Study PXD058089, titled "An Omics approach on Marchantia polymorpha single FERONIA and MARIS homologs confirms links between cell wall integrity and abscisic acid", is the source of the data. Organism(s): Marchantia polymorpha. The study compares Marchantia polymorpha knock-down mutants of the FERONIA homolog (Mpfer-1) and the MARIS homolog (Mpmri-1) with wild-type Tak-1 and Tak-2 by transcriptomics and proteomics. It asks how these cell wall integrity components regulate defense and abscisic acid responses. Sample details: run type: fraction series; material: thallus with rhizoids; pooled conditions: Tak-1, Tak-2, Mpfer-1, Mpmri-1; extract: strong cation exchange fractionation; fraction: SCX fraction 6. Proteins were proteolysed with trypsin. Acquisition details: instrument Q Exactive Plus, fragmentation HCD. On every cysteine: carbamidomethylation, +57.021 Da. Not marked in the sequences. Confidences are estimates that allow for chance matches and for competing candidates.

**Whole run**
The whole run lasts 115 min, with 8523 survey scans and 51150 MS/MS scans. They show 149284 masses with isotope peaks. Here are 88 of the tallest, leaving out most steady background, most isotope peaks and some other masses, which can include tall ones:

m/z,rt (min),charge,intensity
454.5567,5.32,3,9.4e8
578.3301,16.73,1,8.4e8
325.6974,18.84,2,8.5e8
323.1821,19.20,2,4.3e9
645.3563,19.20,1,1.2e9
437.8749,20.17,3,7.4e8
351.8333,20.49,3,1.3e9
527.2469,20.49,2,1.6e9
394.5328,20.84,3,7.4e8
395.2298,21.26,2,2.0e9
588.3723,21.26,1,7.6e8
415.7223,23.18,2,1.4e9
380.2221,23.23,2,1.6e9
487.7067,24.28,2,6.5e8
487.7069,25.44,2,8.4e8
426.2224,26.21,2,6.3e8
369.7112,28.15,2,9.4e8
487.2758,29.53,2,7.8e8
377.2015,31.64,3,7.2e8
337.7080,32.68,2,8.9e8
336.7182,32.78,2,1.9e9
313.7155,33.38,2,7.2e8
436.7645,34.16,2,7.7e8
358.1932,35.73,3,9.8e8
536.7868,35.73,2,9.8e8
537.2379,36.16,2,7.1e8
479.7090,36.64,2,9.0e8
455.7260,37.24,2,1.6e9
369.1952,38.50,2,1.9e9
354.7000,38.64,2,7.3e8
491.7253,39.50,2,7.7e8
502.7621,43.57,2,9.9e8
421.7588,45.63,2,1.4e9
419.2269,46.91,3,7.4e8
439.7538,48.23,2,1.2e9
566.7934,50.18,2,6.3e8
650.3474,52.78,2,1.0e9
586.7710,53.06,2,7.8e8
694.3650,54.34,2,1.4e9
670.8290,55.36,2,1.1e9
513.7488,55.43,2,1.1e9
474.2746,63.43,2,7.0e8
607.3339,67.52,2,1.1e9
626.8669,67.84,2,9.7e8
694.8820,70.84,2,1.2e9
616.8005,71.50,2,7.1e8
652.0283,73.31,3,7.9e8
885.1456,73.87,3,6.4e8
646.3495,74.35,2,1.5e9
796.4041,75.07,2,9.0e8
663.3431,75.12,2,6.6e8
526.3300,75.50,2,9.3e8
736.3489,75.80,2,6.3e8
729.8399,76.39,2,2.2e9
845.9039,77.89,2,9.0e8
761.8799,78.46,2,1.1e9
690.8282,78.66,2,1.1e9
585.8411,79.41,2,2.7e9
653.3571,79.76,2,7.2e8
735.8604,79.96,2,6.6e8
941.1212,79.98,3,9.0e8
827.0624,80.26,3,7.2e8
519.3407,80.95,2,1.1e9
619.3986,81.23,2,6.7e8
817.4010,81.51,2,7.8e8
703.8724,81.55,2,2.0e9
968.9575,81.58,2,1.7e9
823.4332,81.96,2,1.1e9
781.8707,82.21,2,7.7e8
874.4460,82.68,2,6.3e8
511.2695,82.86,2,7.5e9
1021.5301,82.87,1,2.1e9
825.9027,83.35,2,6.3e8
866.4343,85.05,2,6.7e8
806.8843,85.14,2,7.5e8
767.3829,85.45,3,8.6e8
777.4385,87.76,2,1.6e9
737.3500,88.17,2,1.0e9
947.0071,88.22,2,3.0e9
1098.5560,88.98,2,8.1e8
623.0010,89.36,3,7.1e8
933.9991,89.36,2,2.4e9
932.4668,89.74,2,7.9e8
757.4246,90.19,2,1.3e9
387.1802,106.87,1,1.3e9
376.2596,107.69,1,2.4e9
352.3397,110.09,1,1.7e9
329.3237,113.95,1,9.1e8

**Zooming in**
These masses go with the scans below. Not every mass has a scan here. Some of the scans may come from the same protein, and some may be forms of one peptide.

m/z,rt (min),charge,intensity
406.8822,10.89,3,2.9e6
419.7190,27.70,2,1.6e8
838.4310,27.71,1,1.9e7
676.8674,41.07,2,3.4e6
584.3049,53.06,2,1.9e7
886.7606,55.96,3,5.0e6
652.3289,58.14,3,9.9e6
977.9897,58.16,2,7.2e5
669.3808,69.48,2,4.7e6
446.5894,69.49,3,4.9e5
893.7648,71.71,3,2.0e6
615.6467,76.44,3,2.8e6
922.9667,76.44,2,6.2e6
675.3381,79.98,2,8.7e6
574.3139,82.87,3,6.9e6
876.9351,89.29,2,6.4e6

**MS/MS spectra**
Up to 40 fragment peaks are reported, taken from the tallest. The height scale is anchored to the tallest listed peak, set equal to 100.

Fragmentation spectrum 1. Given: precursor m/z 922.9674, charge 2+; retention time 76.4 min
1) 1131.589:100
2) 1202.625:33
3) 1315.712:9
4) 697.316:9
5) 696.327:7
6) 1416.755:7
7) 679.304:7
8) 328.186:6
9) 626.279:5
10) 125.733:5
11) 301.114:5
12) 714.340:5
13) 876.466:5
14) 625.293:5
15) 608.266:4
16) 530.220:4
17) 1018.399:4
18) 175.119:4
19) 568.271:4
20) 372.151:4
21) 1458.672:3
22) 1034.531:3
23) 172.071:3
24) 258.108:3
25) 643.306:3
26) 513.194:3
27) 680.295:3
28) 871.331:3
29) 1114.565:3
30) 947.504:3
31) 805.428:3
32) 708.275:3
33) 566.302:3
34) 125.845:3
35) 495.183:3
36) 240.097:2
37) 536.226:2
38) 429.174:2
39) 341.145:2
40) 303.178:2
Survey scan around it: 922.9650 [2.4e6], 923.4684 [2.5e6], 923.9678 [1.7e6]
Ranking:
1) GNEQTLAPSAAQNFLQR | 99%
Source protein: Ubiquitin-like domain-containing protein (Mp_7g19730, A0AAF6C1J3)
Ion assignments: 175.119 y1 +R, 303.178 y2 +Q, 805.428 y6, 876.466 y7 +A, 947.504 y8 +A, 1034.531 y9 +S, 1131.589 y10 +P, 566.302 y10++, 1202.625 y11 +A, 1315.712 y12 +L, 1416.755 y13 +T, 172.071 b2 +GN, 301.114 b3 +E, 429.174 b4 +Q, 530.220 b5 +T, 643.306 b6 +L, 714.340 b7 +A, 1114.565 y10-NH3, 513.194 b5-NH3, 625.293 b6-H2O, 626.279 b6-NH3, 696.327 b7-H2O, 697.316 b7-NH3, 240.097 EQ-H2O internal, 258.108 EQ internal, 372.151 NEQ internal

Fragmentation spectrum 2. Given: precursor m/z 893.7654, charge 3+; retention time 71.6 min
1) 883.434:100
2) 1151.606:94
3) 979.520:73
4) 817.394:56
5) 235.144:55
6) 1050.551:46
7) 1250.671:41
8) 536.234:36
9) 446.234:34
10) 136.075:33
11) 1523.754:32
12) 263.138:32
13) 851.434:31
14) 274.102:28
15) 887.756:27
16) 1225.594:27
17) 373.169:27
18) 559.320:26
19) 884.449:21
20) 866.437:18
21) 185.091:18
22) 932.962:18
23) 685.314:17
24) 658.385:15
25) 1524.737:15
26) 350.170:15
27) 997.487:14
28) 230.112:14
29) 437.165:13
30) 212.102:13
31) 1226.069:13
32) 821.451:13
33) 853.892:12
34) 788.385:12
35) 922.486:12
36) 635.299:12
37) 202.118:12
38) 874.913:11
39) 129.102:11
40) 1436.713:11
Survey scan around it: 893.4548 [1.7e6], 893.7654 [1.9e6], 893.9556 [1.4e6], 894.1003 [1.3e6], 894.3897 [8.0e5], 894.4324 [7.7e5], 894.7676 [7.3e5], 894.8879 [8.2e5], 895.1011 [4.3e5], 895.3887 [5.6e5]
Ranking:
1) QTPSSGQEVPNALNAM(+15.99)LHNEEVAAR | 60%
Source protein: Ubiquitin-like domain-containing protein (Mp_7g19730, A0AAF6C1J3), if the peptide is right
Ion assignments: 788.385 y7, 883.434 y16++, 932.962 y17++ +V, 997.487 y18++ +E, 1225.594 y23++, 817.394 y23+++, 230.112 b2 +QT, 851.434 y16-CH4SO++, 874.913 y16-NH3++, 212.102 b2-H2O, 202.118 a2, 887.756 p-H2O+++, 373.169 TPSS internal

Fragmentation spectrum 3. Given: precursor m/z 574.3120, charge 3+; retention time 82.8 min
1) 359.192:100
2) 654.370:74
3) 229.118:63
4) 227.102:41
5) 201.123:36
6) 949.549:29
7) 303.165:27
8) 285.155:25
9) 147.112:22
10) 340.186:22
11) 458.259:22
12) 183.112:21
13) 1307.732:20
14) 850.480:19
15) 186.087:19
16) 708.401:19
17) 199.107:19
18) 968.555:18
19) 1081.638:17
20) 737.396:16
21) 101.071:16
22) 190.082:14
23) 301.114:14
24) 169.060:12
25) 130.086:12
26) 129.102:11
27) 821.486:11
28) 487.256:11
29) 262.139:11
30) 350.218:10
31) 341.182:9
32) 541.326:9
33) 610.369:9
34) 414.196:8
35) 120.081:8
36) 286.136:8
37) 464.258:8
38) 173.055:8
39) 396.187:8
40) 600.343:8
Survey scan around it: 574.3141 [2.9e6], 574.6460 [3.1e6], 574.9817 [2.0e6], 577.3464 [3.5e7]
Ranking:
1) LDGQPELFIHIVPDK | 99%
Source protein: Histidine kinase/HSP90-like ATPase domain-containing protein (AXG93_523s1080, A0A176VW23)
Ion assignments: 147.112 y1 +K, 262.139 y2 +D, 359.192 y3 +P, 458.259 y4 +V, 708.401 y6 +HI, 821.486 y7 +I, 968.555 y8 +F, 1081.638 y9 +L, 541.326 y9++, 1307.732 y11 +PE, 654.370 y11++, 229.118 b2 +LD, 286.136 b3 +G, 414.196 b4 +Q, 129.102 y1-H2O, 130.086 y1-NH3, 341.182 y3-H2O, 396.187 b4-H2O, 201.123 a2, 173.055 DG internal, 186.087 GQ internal, 199.107 PE-CO internal, 227.102 PE internal, 301.114 DGQ internal, 340.186 PEL internal, 350.218 HIV internal, 487.256 PELF internal, 737.396 PELFIH internal, 101.071 immonium Q, 120.081 immonium F

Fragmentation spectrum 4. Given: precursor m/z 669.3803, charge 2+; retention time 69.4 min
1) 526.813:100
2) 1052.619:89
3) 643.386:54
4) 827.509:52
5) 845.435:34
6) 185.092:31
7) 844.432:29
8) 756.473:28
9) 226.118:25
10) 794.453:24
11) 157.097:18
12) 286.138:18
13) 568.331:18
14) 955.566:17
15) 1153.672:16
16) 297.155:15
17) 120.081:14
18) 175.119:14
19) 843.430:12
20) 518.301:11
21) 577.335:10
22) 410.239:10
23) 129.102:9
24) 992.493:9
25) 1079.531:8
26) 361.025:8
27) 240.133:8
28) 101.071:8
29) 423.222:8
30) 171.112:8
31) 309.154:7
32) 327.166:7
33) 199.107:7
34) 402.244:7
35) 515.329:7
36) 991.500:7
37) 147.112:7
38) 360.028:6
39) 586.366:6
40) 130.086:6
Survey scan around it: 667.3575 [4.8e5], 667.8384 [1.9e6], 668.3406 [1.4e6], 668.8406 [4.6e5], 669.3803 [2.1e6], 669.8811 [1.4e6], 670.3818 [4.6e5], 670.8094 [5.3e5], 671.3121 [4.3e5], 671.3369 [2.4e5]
Ranking:
1) SPTPQALGAIVQR | 99%
Source protein: Ubiquitin-like domain-containing protein (Mp_7g19730, A0AAF6C1J3)
Ion assignments: 175.119 y1 +R, 402.244 y3 +VQ, 515.329 y4 +I, 586.366 y5 +A, 643.386 y6 +G, 756.473 y7 +L, 827.509 y8 +A, 955.566 y9 +Q, 1052.619 y10 +P, 526.813 y10++, 1153.672 y11 +T, 577.335 y11++, 185.092 b2 +SP, 286.138 b3 +T, 518.301 y10-NH3++, 568.331 y11-H2O++, 157.097 a2, 171.112 LG internal, 199.107 PT internal, 226.118 PQ internal, 297.155 PQA internal, 309.154 TPQ-H2O internal, 327.166 TPQ internal, 410.239 PQAL internal, 101.071 immonium Q

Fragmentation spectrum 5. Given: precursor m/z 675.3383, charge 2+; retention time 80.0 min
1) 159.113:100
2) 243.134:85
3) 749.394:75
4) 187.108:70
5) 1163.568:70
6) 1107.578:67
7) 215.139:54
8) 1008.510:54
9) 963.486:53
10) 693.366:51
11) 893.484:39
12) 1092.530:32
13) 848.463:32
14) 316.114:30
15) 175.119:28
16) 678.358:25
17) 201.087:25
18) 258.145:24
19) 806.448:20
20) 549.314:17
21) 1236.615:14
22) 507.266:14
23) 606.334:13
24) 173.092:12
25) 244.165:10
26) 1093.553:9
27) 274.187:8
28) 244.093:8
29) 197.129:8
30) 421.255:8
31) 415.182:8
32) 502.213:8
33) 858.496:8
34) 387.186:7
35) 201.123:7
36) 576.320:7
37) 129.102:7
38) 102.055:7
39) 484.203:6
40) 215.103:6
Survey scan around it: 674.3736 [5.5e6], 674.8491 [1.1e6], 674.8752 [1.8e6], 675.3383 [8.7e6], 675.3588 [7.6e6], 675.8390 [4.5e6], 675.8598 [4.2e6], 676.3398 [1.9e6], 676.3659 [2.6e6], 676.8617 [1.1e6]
Ranking:
1) SVAEDVAEQFVR | 99%
Source protein: Ubiquitin-like domain-containing protein (Mp_7g19730, A0AAF6C1J3)
Ion assignments: 175.119 y1 +R, 274.187 y2 +V, 421.255 y3 +F, 549.314 y4 +Q, 678.358 y5 +E, 749.394 y6 +A, 848.463 y7 +V, 963.486 y8 +D, 1092.530 y9 +E, 1163.568 y10 +A, 187.108 b2 +SV, 258.145 b3 +A, 387.186 b4 +E, 502.213 b5 +D, 484.203 b5-H2O, 159.113 a2, 173.092 AE-CO internal, 201.087 AE internal, 215.103 DV internal, 316.114 AED internal, 415.182 VAED internal, 102.055 immonium E

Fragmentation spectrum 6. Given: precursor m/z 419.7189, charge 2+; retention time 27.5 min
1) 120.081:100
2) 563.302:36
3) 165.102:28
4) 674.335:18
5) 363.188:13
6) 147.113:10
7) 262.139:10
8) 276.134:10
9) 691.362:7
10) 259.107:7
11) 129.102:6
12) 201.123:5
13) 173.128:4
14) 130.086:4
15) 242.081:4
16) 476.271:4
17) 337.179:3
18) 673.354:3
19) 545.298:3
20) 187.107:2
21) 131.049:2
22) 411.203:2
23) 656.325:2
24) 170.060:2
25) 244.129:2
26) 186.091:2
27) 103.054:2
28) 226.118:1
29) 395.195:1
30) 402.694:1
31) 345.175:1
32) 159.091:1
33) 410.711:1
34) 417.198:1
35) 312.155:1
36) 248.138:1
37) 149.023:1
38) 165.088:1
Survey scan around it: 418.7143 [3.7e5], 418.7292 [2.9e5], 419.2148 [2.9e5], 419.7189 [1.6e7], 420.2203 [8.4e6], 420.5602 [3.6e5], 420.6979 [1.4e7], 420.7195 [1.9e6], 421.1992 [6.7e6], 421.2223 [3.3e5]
Ranking:
1) FQSLTDK | 99%
Source protein: Histidine kinase/HSP90-like ATPase domain-containing protein (AXG93_523s1080, A0A176VW23)
Ion assignments: 147.113 y1 +K, 262.139 y2 +D, 363.188 y3 +T, 476.271 y4 +L, 563.302 y5 +S, 691.362 y6 +Q, 276.134 b2 +FQ, 129.102 y1-H2O, 130.086 y1-NH3, 244.129 y2-H2O, 345.175 y3-H2O, 545.298 y5-H2O, 673.354 y6-H2O, 674.335 y6-NH3, 337.179 y6-H2O++, 259.107 b2-NH3, 248.138 a2, 410.711 p-H2O++, 411.203 p-NH3++, 173.128 SL-CO internal, 201.123 SL internal, 417.198 SLTD internal, 120.081 immonium F

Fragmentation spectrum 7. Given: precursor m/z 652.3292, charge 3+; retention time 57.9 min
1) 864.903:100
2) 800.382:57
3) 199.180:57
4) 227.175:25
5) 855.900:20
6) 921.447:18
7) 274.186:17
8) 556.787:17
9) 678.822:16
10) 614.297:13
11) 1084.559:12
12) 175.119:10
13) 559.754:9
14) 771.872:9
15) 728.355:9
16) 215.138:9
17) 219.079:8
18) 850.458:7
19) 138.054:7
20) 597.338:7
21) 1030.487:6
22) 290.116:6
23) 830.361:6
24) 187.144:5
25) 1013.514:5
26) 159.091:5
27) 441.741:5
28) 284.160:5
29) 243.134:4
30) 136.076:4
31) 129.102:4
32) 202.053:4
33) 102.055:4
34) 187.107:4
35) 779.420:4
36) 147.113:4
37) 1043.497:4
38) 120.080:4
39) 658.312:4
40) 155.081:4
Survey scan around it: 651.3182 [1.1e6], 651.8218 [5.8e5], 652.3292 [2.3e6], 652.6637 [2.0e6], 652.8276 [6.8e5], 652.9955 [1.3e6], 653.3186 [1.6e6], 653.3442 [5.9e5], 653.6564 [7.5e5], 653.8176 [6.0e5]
Ranking:
1) LLEGSVEDTEERPPEVR | 99%
Source protein: Ubiquitin-like domain-containing protein (Mp_7g19730, A0AAF6C1J3)
Ion assignments: 175.119 y1 +R, 274.186 y2 +V, 597.338 y5 +PPE, 441.741 y7++ +ER, 556.787 y9++ +TE, 614.297 y10++ +D, 678.822 y11++ +E, 771.872 y13++ +SV, 800.382 y14++ +G, 864.903 y15++ +E, 921.447 y16++ +L, 227.175 b2 +LL, 728.355 b13++, 855.900 y15-H2O++, 199.180 a2, 187.107 SV internal, 215.138 LE-CO internal, 243.134 LE internal, 102.055 immonium E

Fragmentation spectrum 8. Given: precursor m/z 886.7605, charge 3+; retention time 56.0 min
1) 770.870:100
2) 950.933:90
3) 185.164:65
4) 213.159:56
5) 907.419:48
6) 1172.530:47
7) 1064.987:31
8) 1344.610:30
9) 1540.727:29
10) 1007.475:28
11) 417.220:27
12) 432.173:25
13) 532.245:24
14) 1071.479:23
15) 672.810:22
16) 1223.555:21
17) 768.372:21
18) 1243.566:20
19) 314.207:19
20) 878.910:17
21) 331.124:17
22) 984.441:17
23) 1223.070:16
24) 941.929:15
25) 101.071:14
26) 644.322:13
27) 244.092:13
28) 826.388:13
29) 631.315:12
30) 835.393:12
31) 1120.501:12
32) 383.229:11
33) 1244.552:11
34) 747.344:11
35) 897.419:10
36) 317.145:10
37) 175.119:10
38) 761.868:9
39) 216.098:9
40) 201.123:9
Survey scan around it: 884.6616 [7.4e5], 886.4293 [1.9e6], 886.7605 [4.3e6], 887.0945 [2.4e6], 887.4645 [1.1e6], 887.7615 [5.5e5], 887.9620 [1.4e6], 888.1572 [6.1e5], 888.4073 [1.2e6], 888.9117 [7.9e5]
Ranking:
1) LVTSQDLSGSEPVTATSSEHVDNQR with an M+1 precursor | 99%
Source protein: Ubiquitin-like domain-containing protein (Mp_7g19730, A0AAF6C1J3)
Ion assignments: 175.119 y1 +R, 417.220 y3 +NQ, 532.245 y4 +D, 631.315 y5 +V, 768.372 y6 +H, 897.419 y7 +E, 984.441 y8 +S, 1071.479 y9 +S, 1172.530 y10 +T, 1243.566 y11 +A, 1344.610 y12 +T, 672.810 y12++, 1540.727 y14 +PV, 770.870 y14++, 835.393 y15++ +E, 878.910 y16++ +S, 907.419 y17++ +G, 950.933 y18++ +S, 1007.475 y19++ +L, 1064.987 y20++ +D, 1223.070 y23++ +TSQ, 213.159 b2 +LV, 314.207 b3 +T, 644.322 b6 +SQD, 761.868 y14-H2O++, 826.388 y15-H2O++, 941.929 y18-H2O++, 1120.501 y21-NH3++, 383.229 b4-H2O, 185.164 a2, 201.123 VT internal, 216.098 SQ internal, 244.092 QD internal, 317.145 TSQ internal, 331.124 SQD internal, 432.173 TSQD internal, 101.071 immonium Q

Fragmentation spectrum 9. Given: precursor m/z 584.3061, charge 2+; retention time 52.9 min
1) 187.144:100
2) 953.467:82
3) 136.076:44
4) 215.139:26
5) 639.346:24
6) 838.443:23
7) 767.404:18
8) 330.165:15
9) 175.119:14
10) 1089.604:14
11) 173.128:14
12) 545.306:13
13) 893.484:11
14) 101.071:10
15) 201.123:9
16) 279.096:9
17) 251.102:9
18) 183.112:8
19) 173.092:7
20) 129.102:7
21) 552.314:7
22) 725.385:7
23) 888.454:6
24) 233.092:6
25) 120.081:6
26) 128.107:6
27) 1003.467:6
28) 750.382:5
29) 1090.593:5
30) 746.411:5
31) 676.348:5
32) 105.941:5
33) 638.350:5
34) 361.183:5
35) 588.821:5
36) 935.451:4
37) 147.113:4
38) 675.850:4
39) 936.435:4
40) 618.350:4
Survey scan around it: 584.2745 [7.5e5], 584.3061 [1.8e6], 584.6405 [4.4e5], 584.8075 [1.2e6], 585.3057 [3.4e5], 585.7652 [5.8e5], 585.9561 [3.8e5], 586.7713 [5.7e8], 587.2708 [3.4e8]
Ranking:
1) TLDAQSYTLR | 99%
Source protein: Ubiquitin-like domain-containing protein (Mp_7g19730, A0AAF6C1J3)
Ion assignments: 175.119 y1 +R, 552.314 y4 +YTL, 639.346 y5 +S, 767.404 y6 +Q, 838.443 y7 +A, 953.467 y8 +D, 215.139 b2 +TL, 330.165 b3 +D, 750.382 y6-NH3, 935.451 y8-H2O, 936.435 y8-NH3, 187.144 a2, 233.092 SY-H2O internal, 251.102 SY internal, 101.071 immonium Q, 136.076 immonium Y

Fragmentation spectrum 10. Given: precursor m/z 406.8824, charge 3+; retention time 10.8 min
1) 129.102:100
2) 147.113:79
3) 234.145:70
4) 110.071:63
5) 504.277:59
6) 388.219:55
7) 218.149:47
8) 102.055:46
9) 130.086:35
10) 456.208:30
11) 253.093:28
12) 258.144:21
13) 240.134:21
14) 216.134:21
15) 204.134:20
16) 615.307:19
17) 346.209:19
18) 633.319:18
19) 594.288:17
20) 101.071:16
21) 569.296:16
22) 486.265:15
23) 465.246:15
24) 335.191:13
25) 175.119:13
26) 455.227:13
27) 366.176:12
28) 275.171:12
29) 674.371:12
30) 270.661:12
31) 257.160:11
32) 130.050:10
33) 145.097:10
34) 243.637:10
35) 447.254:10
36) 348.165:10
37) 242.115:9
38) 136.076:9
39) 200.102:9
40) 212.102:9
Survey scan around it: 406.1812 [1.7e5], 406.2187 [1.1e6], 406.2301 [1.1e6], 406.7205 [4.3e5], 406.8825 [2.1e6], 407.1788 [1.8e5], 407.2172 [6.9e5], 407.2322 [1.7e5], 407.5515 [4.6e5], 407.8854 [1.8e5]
Ranking:
1) QKTDLEGTAQK | 99%
Source protein: Ubiquitin-like domain-containing protein (Mp_7g19730, A0AAF6C1J3)
Ion assignments: 147.113 y1 +K, 275.171 y2 +Q, 346.209 y3 +A, 447.254 y4 +T, 504.277 y5 +G, 633.319 y6 +E, 257.160 b2 +QK, 129.102 y1-H2O, 130.086 y1-NH3, 258.144 y2-NH3, 486.265 y5-H2O, 243.637 y5-H2O++, 615.307 y6-H2O, 240.134 b2-NH3, 455.227 b4-H2O, 456.208 b4-NH3, 569.296 b5-NH3, 101.071 a1, 102.055 immonium E
Further peaks fit a co-eluting peptide: HDLVEAK (2+), giving 218.149 y2, 253.093 b2, 366.176 b3, 465.246 b4, 594.288 b5, 674.371 y6

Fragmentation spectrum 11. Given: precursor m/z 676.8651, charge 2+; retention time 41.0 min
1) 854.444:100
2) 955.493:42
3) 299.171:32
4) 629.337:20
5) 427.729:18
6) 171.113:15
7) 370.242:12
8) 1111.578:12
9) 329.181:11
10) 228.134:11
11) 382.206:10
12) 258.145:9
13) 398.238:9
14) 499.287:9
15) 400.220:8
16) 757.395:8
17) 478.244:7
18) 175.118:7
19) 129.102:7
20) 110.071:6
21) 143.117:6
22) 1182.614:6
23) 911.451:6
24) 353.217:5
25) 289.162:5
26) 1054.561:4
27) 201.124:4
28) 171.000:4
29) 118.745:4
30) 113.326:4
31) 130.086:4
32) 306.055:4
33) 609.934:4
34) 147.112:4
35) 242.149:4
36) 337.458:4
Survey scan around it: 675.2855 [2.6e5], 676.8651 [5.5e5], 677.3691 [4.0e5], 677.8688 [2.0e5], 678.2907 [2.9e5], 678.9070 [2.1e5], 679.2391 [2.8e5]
Ranking:
1) AVAGVTPGAPGSNVR | 99%
Source protein: Ubiquitin-like domain-containing protein (Mp_7g19730, A0AAF6C1J3)
Ion assignments: 175.118 y1 +R, 629.337 y6, 757.395 y8 +GA, 854.444 y9 +P, 427.729 y9++, 955.493 y10 +T, 478.244 y10++, 1054.561 y11 +V, 1111.578 y12 +G, 1182.614 y13 +A, 171.113 b2 +AV, 242.149 b3 +A, 299.171 b4 +G, 398.238 b5 +V, 499.287 b6 +T, 143.117 a2, 370.242 a5, 201.124 VT internal, 228.134 VAG internal, 258.145 GVT internal, 329.181 AGVT internal

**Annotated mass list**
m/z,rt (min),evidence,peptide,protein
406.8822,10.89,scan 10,QKTDLEGTAQK,Ubiquitin-like domain-containing protein (A0AAF6C1J3)
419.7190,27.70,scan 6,FQSLTDK,Histidine kinase/HSP90-like ATPase domain-containing protein (A0A176VW23)
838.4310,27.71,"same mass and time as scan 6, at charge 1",FQSLTDK,Histidine kinase/HSP90-like ATPase domain-containing protein (A0A176VW23)
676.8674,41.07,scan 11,AVAGVTPGAPGSNVR,Ubiquitin-like domain-containing protein (A0AAF6C1J3)
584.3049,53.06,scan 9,TLDAQSYTLR,Ubiquitin-like domain-containing protein (A0AAF6C1J3)
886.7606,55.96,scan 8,LVTSQDLSGSEPVTATSSEHVDNQR with an M+1 precursor,Ubiquitin-like domain-containing protein (A0AAF6C1J3)
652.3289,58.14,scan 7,LLEGSVEDTEERPPEVR,Ubiquitin-like domain-containing protein (A0AAF6C1J3)
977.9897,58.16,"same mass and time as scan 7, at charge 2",LLEGSVEDTEERPPEVR,Ubiquitin-like domain-containing protein (A0AAF6C1J3)
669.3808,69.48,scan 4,SPTPQALGAIVQR,Ubiquitin-like domain-containing protein (A0AAF6C1J3)
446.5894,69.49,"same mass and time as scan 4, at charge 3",SPTPQALGAIVQR,Ubiquitin-like domain-containing protein (A0AAF6C1J3)
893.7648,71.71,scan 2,QTPSSGQEVPNALNAM(+15.99)LHNEEVAAR (uncertain),"Ubiquitin-like domain-containing protein (A0AAF6C1J3), if the peptide is right"
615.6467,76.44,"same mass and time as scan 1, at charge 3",GNEQTLAPSAAQNFLQR,Ubiquitin-like domain-containing protein (A0AAF6C1J3)
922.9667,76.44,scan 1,GNEQTLAPSAAQNFLQR,Ubiquitin-like domain-containing protein (A0AAF6C1J3)
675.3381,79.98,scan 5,SVAEDVAEQFVR,Ubiquitin-like domain-containing protein (A0AAF6C1J3)
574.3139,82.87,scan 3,LDGQPELFIHIVPDK,Histidine kinase/HSP90-like ATPase domain-containing protein (A0A176VW23)
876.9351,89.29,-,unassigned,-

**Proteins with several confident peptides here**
- Scans 1, 4, 5, 7, 8, 9, 10 and 11: 8 peptides of Ubiquitin-like domain-containing protein (Mp_7g19730, A0AAF6C1J3). These scans cover residues 27-36, 361-373, 532-546, 744-768, 909-925, 983-999, 1223-1233 and 1246-1257 of its 1326 residues. Scan 2 may belong here too.
- Scans 3 and 6: 2 peptides of Histidine kinase/HSP90-like ATPase domain-containing protein (AXG93_523s1080, A0A176VW23). These scans cover residues 178-184 and 187-201 of its 825 residues.